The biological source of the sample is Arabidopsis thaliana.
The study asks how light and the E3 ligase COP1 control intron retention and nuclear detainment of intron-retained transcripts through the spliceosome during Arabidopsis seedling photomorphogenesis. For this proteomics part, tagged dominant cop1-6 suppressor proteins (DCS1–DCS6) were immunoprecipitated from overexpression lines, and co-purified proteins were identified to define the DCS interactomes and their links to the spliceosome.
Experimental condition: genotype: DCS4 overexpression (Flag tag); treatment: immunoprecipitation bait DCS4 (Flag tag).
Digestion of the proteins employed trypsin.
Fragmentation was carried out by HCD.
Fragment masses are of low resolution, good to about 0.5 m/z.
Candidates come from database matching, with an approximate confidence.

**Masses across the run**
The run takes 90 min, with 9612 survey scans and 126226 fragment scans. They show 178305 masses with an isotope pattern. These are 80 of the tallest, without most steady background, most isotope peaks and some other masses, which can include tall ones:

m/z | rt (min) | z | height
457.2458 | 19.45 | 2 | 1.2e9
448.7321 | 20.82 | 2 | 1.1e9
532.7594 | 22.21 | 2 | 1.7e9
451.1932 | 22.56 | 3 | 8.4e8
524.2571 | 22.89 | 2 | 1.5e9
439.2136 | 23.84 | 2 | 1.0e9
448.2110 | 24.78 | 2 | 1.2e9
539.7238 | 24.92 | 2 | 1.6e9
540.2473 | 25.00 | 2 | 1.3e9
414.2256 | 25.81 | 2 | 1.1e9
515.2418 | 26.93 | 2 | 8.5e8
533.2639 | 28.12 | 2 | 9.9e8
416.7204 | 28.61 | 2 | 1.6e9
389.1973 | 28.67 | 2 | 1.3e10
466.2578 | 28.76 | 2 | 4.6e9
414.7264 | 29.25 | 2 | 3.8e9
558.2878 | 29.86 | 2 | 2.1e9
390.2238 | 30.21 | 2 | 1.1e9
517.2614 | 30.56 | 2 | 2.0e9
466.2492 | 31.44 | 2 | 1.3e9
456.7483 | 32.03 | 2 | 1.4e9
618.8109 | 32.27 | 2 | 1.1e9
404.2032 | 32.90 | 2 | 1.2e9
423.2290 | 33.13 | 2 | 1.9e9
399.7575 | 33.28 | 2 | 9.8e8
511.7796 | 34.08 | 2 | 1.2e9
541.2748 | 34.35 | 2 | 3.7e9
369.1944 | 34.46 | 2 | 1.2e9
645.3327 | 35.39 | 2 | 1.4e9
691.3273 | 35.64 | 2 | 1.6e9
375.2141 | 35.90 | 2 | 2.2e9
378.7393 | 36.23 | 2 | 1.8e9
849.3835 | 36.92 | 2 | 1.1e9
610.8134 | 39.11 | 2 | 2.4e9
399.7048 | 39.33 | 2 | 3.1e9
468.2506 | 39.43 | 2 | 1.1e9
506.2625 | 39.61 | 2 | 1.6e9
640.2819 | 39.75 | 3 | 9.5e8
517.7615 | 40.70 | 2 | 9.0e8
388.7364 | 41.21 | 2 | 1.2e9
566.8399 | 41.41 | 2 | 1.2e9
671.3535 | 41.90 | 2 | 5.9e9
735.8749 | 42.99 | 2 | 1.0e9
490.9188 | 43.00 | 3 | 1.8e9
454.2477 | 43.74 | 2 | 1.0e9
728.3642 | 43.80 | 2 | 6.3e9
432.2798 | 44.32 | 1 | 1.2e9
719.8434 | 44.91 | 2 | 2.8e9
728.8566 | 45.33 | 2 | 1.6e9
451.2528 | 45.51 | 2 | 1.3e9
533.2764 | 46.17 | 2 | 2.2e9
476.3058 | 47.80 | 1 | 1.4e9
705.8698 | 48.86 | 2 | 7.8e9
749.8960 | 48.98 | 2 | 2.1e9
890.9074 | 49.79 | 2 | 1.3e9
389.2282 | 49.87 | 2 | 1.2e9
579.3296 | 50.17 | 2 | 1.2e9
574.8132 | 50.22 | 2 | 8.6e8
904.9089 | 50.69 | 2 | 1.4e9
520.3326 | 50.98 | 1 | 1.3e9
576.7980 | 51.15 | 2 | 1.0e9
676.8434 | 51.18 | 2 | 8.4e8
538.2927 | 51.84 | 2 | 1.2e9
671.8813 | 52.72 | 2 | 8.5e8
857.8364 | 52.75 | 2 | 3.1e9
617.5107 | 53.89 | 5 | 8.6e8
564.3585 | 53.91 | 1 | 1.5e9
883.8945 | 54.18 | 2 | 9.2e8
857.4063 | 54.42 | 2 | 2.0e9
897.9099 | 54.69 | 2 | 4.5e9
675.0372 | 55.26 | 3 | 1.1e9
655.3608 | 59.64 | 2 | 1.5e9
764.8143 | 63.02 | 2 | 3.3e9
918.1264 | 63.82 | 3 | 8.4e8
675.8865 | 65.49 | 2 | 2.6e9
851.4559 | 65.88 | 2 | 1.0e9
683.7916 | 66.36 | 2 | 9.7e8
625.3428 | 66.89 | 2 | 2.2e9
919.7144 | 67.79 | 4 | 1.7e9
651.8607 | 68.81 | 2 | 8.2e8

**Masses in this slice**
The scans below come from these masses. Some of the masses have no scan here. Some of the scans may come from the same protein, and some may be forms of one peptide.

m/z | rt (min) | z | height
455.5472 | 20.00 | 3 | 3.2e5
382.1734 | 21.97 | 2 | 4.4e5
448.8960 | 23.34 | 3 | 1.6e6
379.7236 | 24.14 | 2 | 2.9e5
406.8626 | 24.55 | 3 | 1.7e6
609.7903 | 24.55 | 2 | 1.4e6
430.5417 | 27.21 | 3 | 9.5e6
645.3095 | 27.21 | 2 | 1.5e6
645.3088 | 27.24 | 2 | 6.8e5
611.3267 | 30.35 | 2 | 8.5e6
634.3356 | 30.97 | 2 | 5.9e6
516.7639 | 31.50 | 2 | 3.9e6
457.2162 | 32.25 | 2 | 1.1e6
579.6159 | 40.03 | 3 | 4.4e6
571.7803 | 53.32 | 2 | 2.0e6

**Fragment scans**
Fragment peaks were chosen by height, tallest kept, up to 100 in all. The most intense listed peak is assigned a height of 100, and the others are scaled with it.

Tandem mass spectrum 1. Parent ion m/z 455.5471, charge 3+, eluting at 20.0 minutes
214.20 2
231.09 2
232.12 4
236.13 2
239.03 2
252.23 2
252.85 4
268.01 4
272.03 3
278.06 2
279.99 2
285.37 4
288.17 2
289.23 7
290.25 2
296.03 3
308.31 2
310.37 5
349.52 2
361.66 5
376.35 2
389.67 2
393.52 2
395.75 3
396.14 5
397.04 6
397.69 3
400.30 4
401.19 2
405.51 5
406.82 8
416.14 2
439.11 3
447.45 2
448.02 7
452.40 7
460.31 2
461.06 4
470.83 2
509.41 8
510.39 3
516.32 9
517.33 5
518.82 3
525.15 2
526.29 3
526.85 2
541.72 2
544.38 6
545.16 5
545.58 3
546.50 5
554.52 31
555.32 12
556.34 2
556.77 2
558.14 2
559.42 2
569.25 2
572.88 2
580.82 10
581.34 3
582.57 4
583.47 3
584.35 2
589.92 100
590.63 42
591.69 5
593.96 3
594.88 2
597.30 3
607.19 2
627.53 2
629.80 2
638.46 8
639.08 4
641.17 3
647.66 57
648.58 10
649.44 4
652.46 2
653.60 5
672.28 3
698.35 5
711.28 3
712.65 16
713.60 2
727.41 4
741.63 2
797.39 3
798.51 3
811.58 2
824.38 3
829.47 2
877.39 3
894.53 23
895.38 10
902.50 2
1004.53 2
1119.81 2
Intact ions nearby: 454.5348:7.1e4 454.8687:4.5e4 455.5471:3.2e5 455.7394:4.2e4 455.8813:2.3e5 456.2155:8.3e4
Fragment ions:
289.23,y3 +GGR
452.40,y4 +Y
509.41,y5 +G
797.39,y9
894.53,y10 +P
554.52,y12²⁺ +GR
589.92,y13²⁺ +A
647.66,y14²⁺ +D
712.65,b8
580.82,y13-H2O²⁺
510.39,y5 iso1
713.60,b8 iso1
895.38,y10 iso1
Proposed sequence: ADAGRPGSGSGYGGR [secure, 99%]

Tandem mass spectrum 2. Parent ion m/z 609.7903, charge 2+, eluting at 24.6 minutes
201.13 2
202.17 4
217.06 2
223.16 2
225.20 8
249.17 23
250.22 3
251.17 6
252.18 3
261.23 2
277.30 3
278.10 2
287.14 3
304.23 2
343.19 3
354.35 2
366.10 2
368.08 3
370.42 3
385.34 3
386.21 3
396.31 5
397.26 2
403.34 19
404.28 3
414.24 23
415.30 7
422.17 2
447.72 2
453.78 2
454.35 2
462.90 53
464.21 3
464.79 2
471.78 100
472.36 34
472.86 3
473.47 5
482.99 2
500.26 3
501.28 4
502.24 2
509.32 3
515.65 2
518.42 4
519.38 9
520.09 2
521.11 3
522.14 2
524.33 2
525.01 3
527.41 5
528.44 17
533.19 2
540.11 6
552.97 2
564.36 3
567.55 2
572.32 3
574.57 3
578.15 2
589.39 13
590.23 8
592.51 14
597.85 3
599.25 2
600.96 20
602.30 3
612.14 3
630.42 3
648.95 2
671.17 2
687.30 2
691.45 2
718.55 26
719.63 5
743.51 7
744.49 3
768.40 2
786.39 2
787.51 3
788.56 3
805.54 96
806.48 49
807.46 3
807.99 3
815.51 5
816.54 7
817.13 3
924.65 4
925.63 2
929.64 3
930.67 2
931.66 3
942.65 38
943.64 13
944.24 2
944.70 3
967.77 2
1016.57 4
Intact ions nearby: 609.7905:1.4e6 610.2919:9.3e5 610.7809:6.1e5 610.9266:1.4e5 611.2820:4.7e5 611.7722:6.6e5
Fragment ions:
304.23,y2 +ER
403.34,y3 +V
518.42,y4 +D
589.39,y5 +A
718.55,y6 +E
805.54,y7 +S
942.65,y8 +H
471.78,y8²⁺
528.44,y9²⁺ +L
277.30,b2 +YL
414.24,b3 +H
630.42,b5 +SE
816.54,b7 +AD
385.34,y3-H2O
787.51,y7-H2O
924.65,y8-H2O
462.90,y8-H2O²⁺
519.38,y9-H2O²⁺
396.31,b3-H2O
249.17,a2
600.96,prec-H2O²⁺
404.28,y3 iso1
415.30,b3 iso1
719.63,y6 iso1
806.48,y7 iso1
943.64,y8 iso1
Proposed sequence: YLHSEADVER [secure, 99%]

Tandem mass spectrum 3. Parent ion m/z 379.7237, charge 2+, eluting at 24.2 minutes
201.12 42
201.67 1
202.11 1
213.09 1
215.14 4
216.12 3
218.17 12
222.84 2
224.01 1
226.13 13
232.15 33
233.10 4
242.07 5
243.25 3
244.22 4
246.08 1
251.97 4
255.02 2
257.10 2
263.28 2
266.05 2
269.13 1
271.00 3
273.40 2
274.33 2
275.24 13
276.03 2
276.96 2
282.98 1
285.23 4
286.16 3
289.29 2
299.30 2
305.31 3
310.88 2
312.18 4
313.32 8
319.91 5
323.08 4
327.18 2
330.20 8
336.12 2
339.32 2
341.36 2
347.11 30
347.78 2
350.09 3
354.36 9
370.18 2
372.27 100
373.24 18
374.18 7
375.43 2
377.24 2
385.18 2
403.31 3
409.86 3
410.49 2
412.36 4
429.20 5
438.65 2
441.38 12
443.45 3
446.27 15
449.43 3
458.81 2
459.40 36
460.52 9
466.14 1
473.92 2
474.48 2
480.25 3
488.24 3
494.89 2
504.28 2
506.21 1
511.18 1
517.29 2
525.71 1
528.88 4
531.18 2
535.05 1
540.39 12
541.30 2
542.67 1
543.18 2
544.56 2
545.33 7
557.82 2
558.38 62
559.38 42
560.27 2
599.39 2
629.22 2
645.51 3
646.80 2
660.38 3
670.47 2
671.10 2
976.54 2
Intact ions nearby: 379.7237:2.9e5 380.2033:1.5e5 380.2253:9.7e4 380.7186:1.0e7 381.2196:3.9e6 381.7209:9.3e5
Fragment ions:
218.17,y2 +AK
275.24,y3 +G
372.27,y4 +P
459.40,y5 +S
558.38,y6 +V
201.12,b2 +SI
441.38,y5-H2O
540.39,y6-H2O
373.24,y4 iso1
460.52,y5 iso1
Proposed sequence: SIVSPGAK [secure, 99%]

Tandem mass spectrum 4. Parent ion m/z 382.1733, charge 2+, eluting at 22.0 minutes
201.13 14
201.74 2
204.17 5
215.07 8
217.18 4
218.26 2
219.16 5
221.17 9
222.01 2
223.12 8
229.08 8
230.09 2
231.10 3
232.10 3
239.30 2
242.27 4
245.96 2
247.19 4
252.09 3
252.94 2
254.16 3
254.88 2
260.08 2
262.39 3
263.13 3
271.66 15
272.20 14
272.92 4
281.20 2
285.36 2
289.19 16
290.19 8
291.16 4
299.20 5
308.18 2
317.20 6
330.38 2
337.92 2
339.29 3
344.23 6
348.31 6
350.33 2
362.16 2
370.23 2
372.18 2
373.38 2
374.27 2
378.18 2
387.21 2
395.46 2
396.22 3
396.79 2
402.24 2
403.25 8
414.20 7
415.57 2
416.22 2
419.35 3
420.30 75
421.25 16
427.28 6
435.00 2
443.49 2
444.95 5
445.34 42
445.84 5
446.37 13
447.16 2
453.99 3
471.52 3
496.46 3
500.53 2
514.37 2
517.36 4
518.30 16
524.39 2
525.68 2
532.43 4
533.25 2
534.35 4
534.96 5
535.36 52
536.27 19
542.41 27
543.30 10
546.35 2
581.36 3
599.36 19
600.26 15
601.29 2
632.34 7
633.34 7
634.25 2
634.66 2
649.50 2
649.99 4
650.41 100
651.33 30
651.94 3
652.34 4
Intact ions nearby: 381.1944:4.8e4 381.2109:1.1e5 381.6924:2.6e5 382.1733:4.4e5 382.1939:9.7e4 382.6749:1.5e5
Fragment ions:
289.19,y3 +GGR
420.30,y4 +M
535.36,y5 +D
650.41,y6 +D
344.23,b3 +IDD
532.43,b5 +MG
272.20,y3-NH3
403.25,y4-NH3
518.30,y5-NH3
632.34,y6-H2O
201.13,a2
421.25,y4 iso1
536.27,y5 iso1
651.33,y6 iso1
Proposed sequence: IDDMGGR [probable, 95%]

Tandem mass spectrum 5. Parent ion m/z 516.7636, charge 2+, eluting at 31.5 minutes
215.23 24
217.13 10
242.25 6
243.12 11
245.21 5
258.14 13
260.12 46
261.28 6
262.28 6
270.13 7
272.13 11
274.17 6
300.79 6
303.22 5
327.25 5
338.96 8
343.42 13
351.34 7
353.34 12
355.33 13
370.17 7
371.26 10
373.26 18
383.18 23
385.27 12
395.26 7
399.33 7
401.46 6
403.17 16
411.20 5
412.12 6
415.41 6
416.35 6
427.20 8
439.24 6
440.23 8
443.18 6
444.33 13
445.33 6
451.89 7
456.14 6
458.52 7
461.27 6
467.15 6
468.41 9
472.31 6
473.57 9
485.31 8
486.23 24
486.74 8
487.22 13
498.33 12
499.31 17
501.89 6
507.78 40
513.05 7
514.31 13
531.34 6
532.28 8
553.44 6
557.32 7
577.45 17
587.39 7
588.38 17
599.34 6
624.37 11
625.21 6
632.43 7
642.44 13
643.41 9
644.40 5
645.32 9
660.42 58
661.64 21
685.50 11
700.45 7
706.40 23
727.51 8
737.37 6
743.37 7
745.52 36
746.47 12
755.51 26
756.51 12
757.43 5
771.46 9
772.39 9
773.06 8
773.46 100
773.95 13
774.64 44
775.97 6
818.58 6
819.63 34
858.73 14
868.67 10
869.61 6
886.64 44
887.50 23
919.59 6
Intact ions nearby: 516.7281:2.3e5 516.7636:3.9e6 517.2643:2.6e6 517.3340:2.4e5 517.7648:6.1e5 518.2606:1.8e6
Fragment ions:
260.12,y2 +IQ
660.42,y6
258.14,b2 +KE
444.33,b4 +DA
531.34,b5 +S
773.46,b7 +EI
886.64,b8 +I
242.25,y2-H2O
485.31,y4-NH3
427.20,b4-NH3
514.31,b5-NH3
755.51,b7-H2O
355.33,y3-H2O or b3-H2O
373.26,b3 or y3
642.44,y6-H2O or b6-H2O
507.78,prec-H2O²⁺
756.51,b7-H2O iso1
887.50,b8 iso1
Proposed sequence: KEDASEIIQ [secure, 99%]

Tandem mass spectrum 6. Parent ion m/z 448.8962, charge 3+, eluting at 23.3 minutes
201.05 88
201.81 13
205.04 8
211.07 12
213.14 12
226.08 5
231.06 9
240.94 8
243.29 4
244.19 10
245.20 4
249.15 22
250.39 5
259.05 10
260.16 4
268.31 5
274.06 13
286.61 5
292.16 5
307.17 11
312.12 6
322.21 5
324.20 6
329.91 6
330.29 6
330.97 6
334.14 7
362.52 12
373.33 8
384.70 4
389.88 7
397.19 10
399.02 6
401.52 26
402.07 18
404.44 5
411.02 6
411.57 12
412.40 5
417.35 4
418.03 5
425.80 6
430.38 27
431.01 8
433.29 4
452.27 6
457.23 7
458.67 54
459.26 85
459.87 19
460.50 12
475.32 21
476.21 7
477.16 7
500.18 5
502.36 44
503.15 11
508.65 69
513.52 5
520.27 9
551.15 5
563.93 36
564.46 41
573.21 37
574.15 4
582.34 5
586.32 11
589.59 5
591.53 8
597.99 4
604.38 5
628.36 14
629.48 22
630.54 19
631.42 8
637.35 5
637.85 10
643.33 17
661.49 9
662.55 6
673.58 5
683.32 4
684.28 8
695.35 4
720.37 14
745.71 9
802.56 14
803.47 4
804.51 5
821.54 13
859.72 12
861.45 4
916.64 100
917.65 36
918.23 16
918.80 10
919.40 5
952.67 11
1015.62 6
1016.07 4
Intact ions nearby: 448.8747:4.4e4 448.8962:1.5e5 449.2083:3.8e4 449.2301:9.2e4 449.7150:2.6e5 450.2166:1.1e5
Fragment ions:
274.06,y2 +VR
502.36,y4 +EV
802.56,y7 +GDK
402.07,y7²⁺
859.72,y8 +G
430.38,y8²⁺
916.64,y9 +G
458.67,y9²⁺
1015.62,y10 +V
508.65,y10²⁺
573.21,y11²⁺ +E
201.05,b2 +AE
330.29,b3 +E
803.47,y7 iso1
917.65,y9 iso1
Proposed sequence: AEEVGGGDKEVVR [secure, 99%]

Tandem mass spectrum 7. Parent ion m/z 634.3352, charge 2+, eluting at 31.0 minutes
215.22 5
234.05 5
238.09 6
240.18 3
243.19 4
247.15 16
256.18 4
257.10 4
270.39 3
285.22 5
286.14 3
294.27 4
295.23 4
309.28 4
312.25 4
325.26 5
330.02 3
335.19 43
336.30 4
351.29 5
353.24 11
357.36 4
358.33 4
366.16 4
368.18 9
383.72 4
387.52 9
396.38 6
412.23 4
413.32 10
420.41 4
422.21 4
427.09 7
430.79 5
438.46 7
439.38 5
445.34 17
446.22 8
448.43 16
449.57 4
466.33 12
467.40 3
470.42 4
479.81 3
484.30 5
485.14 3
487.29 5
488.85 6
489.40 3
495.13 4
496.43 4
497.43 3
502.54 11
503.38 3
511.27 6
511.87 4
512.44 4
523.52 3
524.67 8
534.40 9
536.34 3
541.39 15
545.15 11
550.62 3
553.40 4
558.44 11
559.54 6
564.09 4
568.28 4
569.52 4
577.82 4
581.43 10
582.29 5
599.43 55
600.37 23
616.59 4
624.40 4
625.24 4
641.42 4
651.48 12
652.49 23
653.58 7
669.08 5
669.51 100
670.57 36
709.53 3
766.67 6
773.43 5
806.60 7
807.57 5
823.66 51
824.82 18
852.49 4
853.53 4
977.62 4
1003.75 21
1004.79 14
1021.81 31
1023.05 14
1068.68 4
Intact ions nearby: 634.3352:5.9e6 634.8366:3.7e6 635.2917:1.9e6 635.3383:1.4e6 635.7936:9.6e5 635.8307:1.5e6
Fragment ions:
247.15,y2 +LD
445.34,y4 +PT
599.43,y6 +PG
285.22,b3 +KGV
413.32,b4 +Q
470.42,b5 +G
541.39,b6 +A
669.51,b7 +Q
335.19,b7²⁺
823.66,b9 +PG
1021.81,b11 +PT
581.43,y6-H2O
709.53,y7-H2O
396.38,b4-NH3
651.48,b7-H2O
652.49,b7-NH3
806.60,b9-NH3
502.54,y5 or b11-H2O²⁺
582.29,y6-H2O iso1
600.37,y6 iso1
653.58,b7-NH3 iso1
670.57,b7 iso1
824.82,b9 iso1
Proposed sequence: KGVQGAQPGPTLD [secure, 99%]

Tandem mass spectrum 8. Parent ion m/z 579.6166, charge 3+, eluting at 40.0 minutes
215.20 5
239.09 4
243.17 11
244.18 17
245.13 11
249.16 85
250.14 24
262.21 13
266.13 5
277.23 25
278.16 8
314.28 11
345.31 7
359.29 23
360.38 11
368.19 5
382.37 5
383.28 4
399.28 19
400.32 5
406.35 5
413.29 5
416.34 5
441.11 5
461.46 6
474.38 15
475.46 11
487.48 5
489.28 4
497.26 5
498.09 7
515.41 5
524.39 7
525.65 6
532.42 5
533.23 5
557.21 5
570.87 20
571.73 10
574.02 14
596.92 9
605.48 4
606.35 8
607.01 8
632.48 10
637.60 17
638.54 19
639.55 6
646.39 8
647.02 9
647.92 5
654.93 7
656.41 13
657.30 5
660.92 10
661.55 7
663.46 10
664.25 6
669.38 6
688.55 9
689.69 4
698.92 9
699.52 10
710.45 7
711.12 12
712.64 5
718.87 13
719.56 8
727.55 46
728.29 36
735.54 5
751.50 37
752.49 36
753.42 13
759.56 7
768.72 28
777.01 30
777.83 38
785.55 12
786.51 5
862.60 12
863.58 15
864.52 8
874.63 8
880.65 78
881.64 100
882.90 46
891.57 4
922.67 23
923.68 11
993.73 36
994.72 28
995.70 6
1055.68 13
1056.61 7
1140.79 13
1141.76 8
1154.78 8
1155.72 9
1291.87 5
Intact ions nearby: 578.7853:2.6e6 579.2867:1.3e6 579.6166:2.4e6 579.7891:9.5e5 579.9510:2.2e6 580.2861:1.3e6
Fragment ions:
262.21,y2 +QD
399.28,y3 +H
656.41,y6 +SGI
785.55,y7 +E
922.67,y8 +H
993.73,y9 +A
1140.79,y10 +F
570.87,y10²⁺
663.46,y12²⁺ +NA
698.92,y13²⁺ +A
727.55,y14²⁺ +G
777.01,y15²⁺ +V
382.37,y3-NH3
638.54,y6-H2O
574.02,prec-H2O³⁺
400.32,y3 iso1
657.30,y6 iso1
786.51,y7 iso1
923.68,y8 iso1
994.72,y9 iso1
1141.76,y10 iso1
Proposed sequence: AIVGANAFAHESGIHQD [secure, 99%]

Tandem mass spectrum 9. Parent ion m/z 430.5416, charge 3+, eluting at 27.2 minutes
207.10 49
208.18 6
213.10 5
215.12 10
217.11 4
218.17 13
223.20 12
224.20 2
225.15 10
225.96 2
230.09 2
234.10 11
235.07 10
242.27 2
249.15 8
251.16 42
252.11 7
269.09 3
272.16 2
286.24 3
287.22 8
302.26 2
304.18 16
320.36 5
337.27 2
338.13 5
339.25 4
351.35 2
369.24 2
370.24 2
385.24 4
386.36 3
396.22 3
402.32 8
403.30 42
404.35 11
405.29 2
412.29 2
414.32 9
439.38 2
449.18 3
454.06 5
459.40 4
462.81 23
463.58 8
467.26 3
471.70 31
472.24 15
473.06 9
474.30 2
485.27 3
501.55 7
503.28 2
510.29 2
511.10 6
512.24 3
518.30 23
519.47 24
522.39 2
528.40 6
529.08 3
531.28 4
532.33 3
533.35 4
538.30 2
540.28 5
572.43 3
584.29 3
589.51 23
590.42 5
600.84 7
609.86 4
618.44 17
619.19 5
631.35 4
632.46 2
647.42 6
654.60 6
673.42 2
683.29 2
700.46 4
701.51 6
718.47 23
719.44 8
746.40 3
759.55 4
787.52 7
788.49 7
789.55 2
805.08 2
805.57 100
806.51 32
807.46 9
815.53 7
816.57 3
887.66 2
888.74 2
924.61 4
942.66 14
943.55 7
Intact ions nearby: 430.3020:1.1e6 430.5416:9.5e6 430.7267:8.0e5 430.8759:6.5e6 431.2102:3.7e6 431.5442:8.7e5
Against scan 2, this peptide measures about 71.04 Da heavier. Recurring here: that scan's y2, y3, y4, y5, y6, y7, y8 and y8²⁺. Shifted by that mass: that scan's b5 to 701.51 (b6 here).
Fragment ions:
304.18,y2 +ER
403.30,y3 +V
518.30,y4 +D
589.51,y5 +A
718.47,y6 +E
805.57,y7 +S
942.66,y8 +H
471.70,y8²⁺
701.51,b6
462.81,y8-H2O²⁺
519.47,y9-H2O²⁺
207.10,a2
404.35,y3 iso1
590.42,y5 iso1
719.44,y6 iso1
806.51,y7 iso1
943.55,y8 iso1
Proposed sequence: AYLHSEADVER [secure, 99%]

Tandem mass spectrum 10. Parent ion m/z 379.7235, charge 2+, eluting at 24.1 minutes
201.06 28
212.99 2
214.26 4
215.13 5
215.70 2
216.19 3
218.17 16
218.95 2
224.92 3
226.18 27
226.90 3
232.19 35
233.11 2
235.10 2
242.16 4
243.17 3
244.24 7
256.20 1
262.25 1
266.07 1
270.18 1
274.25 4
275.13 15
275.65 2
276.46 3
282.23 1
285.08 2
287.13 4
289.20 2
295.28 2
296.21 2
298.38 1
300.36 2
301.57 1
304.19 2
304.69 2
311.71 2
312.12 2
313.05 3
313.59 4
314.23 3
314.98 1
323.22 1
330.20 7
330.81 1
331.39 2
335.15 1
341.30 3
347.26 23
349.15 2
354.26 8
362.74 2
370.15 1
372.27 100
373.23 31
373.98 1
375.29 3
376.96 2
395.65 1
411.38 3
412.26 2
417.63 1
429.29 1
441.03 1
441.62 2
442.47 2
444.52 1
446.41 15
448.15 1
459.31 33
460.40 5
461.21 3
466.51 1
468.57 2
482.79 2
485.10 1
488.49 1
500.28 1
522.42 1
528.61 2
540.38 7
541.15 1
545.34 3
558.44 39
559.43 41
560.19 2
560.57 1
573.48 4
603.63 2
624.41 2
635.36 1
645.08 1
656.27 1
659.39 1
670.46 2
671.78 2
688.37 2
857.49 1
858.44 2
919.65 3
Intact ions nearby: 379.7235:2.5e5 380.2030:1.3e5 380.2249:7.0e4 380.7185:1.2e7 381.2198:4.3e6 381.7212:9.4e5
Same precursor as scan 3 and at about the same time. Shared peaks include that scan's b2, y2, y3, y4, y5 and y6.
Fragment ions:
218.17,y2 +AK
275.13,y3 +G
372.27,y4 +P
459.31,y5 +S
558.44,y6 +V
201.06,b2 +SI
354.26,y4-H2O
540.38,y6-H2O
373.23,y4 iso1
460.40,y5 iso1
Proposed sequence: SIVSPGAK [secure, 99%]

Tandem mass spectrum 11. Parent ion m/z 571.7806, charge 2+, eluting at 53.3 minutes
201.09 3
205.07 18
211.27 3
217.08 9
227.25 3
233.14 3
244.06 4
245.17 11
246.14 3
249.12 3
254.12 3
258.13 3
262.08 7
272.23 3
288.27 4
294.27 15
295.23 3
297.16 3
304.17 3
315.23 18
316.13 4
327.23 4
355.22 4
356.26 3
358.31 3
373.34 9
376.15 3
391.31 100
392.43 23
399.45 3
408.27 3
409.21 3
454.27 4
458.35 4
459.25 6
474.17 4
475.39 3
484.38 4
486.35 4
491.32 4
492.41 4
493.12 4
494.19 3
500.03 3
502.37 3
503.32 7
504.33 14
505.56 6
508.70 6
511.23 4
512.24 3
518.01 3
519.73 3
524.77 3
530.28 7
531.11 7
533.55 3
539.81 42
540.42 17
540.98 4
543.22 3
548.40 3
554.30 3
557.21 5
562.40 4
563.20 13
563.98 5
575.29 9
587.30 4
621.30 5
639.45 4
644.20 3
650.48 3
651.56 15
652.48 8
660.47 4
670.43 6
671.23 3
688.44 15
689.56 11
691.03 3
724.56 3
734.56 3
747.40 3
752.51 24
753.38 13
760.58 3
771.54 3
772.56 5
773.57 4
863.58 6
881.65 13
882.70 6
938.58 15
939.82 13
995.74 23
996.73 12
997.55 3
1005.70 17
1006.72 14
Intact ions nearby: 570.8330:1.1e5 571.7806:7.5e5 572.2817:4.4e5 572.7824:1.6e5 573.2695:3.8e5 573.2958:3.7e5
Fragment ions:
294.27,y2 +FK
504.33,y4 +LP
651.56,y5 +F
881.65,y7 +ET
938.58,y8 +G
995.74,y9 +G
205.07,b2 +M[+15.9949]G
492.41,b5 +GET
639.45,b6 +F
863.58,y7-H2O
621.30,b6-H2O
373.34,y3-H2O or b4-H2O
391.31,y3 or b4
752.51,y6 or b7
563.20,prec-H2O²⁺
652.48,y5 iso1
882.70,y7 iso1
996.73,y9 iso1
Proposed sequence: M[+15.9949]GGETFLPFK [secure, 99%]

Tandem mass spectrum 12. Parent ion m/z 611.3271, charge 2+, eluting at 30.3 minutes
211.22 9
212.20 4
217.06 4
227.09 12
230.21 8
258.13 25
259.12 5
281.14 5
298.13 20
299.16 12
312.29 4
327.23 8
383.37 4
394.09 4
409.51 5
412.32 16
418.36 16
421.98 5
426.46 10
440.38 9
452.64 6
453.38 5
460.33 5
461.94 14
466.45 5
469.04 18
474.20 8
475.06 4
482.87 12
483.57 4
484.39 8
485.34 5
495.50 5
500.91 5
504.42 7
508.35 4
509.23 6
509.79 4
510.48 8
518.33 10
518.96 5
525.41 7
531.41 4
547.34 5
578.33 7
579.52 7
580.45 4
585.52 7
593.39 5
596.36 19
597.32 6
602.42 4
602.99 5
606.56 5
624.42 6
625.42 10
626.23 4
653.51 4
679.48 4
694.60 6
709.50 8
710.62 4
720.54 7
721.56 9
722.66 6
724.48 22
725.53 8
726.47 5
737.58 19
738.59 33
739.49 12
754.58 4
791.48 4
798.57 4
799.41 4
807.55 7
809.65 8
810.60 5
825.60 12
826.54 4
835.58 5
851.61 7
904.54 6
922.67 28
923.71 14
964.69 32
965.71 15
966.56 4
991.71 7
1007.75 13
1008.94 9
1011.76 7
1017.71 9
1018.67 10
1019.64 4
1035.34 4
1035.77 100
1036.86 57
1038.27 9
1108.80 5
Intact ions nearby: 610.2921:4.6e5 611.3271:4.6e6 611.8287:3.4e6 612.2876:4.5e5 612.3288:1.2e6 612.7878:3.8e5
Fragment ions:
258.13,y3 +APA
484.39,y5 +PE
1011.76,y10
1108.80,y11 +P
211.22,b2 +LP
312.29,b3 +T
440.38,b4 +K
624.42,b6 +PS
738.59,b7 +N
835.58,b8 +P
418.36,b8²⁺
964.69,b9 +E
482.87,b9²⁺
1035.77,b10 +A
466.45,y5-H2O
606.56,b6-H2O
720.54,b7-H2O
721.56,b7-NH3
1017.71,b10-H2O
1018.67,b10-NH3
412.32,a4
739.49,b7 iso1
965.71,b9 iso1
1019.64,b10-NH3 iso1
1036.86,b10 iso1
Proposed sequence: LPTKPSNPEAPA [secure, 99%]

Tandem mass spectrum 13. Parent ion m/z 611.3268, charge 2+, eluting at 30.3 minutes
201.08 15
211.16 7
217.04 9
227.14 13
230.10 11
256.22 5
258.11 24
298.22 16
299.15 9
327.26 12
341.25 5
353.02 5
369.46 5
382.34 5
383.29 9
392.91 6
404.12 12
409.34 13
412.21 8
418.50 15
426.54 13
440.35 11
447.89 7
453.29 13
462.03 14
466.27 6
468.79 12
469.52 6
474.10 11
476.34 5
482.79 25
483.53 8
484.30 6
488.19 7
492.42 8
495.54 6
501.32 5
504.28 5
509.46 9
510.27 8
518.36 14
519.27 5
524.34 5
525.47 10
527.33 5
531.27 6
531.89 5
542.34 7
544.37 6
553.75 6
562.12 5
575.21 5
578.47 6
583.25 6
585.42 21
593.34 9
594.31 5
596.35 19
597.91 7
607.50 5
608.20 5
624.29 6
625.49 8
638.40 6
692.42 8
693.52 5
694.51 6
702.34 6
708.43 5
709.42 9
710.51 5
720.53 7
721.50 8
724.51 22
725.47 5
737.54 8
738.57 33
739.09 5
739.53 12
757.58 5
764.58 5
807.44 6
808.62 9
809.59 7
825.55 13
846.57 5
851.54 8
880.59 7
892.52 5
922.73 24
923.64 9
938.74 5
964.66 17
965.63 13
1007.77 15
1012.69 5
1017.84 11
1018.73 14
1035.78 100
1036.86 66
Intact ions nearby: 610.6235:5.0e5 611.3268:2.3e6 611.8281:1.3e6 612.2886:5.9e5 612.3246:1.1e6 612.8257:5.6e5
Same precursor as scan 12 and at about the same time. The peaks in common include that scan's b2, b4, b7, b9, b10 and y3.
Fragment ions:
258.11,y3 +APA
211.16,b2 +LP
440.35,b4 +TK
738.57,b7 +PSN
964.66,b9 +PE
1035.78,b10 +A
892.52,y9-H2O
607.50,b6-NH3
720.53,b7-H2O
721.50,b7-NH3
1018.73,b10-NH3
509.46,a5
965.63,b9 iso1
1036.86,b10 iso1
Proposed sequence: LPTKPSNPEAPA [secure, 99%]

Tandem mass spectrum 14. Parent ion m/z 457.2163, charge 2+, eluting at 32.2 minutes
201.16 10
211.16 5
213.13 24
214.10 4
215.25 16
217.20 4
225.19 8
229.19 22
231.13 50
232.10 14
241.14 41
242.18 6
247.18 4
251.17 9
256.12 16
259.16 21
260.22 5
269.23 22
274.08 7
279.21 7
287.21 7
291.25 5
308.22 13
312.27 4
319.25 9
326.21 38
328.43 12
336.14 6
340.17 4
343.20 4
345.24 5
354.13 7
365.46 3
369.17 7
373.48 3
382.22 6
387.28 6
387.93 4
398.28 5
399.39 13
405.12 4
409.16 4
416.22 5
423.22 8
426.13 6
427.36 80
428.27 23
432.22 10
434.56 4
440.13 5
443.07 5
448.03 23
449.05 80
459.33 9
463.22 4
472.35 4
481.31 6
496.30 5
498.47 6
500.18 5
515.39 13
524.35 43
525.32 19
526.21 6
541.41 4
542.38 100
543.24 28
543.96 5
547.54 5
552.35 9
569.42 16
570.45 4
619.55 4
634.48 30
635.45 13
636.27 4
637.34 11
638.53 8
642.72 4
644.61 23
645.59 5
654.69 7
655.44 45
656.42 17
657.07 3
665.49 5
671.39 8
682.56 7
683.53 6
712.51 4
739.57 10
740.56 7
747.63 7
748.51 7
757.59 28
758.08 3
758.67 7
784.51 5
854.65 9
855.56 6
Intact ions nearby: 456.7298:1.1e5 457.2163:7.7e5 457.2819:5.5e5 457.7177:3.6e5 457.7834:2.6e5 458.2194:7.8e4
Fragment ions:
269.23,y2 +LH
326.21,y3 +G
427.36,y4 +T
542.38,y5 +D
655.44,y6 +L
328.43,y6²⁺
784.51,y7 +E
259.16,b2 +EE
251.17,y2-H2O
308.22,y3-H2O
241.14,b2-H2O
231.13,a2
459.33,a4
428.27,y4 iso1
543.24,y5 iso1
656.42,y6 iso1
Proposed sequence: EELDTGLH [secure, 99%]

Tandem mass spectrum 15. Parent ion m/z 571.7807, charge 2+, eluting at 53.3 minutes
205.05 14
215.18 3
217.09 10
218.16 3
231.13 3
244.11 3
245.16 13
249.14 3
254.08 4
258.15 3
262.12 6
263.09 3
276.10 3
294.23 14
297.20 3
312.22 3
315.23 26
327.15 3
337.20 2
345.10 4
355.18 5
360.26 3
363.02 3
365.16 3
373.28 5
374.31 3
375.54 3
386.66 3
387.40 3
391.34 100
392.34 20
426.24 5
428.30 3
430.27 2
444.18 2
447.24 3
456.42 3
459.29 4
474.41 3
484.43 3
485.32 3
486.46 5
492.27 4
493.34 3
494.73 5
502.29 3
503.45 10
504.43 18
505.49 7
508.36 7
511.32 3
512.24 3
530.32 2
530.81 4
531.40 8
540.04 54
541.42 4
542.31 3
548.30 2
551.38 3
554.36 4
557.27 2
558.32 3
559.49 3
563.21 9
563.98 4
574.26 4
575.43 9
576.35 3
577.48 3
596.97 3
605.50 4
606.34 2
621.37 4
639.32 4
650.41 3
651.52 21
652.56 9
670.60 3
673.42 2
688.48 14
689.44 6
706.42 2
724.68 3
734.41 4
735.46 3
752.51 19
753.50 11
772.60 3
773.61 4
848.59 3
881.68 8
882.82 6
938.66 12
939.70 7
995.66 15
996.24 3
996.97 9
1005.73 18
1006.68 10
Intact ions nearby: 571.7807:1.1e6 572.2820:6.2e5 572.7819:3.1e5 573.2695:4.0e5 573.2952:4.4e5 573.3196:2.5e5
Same precursor as scan 11 and at about the same time. Shared peaks include that scan's b5, b6, y2, y4, y5, y7, y8 and y9.
Fragment ions:
294.23,y2 +FK
391.34,y3 +P
504.43,y4 +L
651.52,y5 +F
752.51,y6 +T
881.68,y7 +E
938.66,y8 +G
995.66,y9 +G
205.05,b2 +M[+15.9949]G
262.12,b3 +G
492.27,b5 +ET
639.32,b6 +F
486.46,y4-H2O
244.11,b3-H2O
245.16,b3-NH3
621.37,b6-H2O
734.41,b7-H2O
563.21,prec-H2O²⁺
392.34,y3 iso1
505.49,y4 iso1
652.56,y5 iso1
753.50,y6 iso1
939.70,y8 iso1
Proposed sequence: M[+15.9949]GGETFLPFK [secure, 99%]

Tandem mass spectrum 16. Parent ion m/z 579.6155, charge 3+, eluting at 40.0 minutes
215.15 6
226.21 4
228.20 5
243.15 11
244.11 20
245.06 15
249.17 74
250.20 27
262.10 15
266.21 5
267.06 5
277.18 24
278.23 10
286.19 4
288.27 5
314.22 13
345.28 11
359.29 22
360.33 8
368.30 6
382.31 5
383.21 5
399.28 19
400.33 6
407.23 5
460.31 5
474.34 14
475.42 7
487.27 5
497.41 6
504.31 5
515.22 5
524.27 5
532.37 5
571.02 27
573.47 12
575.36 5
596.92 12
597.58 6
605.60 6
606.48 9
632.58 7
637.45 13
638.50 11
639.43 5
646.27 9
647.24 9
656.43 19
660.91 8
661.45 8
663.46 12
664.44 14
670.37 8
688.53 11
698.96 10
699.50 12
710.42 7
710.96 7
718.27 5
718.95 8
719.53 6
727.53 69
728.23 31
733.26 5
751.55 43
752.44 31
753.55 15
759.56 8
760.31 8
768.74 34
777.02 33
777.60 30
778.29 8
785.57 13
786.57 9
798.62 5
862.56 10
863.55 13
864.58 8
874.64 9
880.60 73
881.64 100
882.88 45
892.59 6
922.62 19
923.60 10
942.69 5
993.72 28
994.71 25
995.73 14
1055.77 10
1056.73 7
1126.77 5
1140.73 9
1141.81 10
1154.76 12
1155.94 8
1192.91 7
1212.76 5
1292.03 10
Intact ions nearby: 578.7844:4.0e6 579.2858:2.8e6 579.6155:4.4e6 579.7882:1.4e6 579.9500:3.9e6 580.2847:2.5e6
Same precursor as scan 8 and at about the same time. Shared peaks include that scan's y8, y9, y10, y10²⁺, y12²⁺, y13²⁺, y14²⁺ and y15²⁺.
Fragment ions:
262.10,y2 +QD
399.28,y3 +H
656.43,y6 +SGI
785.57,y7 +E
922.62,y8 +H
993.72,y9 +A
497.41,y9²⁺
1140.73,y10 +F
571.02,y10²⁺
606.48,y11²⁺ +A
663.46,y12²⁺ +N
698.96,y13²⁺ +A
727.53,y14²⁺ +G
777.02,y15²⁺ +V
244.11,y2-H2O
382.31,y3-NH3
266.21,b3-H2O
400.33,y3 iso1
923.60,y8 iso1
Proposed sequence: AIVGANAFAHESGIHQD [secure, 99%]

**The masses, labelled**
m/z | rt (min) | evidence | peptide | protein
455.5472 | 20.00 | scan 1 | ADAGRPGSGSGYGGR | RH37
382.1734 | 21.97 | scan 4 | IDDMGGR | HSBP
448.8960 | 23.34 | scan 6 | AEEVGGGDKEVVR | CHLM
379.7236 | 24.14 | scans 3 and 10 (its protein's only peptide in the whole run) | SIVSPGAK | Cyclin delta-3 (Q8RWU1) (rests on one peptide)
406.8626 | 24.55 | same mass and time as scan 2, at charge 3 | YLHSEADVER | CHLM
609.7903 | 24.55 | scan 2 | YLHSEADVER | CHLM
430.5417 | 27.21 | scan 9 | AYLHSEADVER | CHLM
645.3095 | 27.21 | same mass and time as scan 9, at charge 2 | AYLHSEADVER | CHLM
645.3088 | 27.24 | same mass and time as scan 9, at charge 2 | AYLHSEADVER | CHLM
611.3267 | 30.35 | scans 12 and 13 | LPTKPSNPEAPA | IGMT5
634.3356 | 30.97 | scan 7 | KGVQGAQPGPTLD | PTI11 (or a close relative)
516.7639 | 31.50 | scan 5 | KEDASEIIQ | At5g27470
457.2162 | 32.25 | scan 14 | EELDTGLH | BOLA1
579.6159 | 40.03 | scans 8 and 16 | AIVGANAFAHESGIHQD | IPMS1 (or a close relative)
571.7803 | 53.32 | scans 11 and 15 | M[+15.9949]GGETFLPFK | At5g27470

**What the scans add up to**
- Scans 2, 6 and 9: 3 peptides of Magnesium protoporphyrin IX methyltransferase, chloroplastic (CHLM, Q9SW18). These scans cover residues 82-94 and 272-282 of its 312 residues.
- Scans 5, 11 and 15: 2 peptides of Serine--tRNA ligase, cytoplasmic (At5g27470, Q39230). These scans cover residues 70-78 and 427-436 of its 451 residues.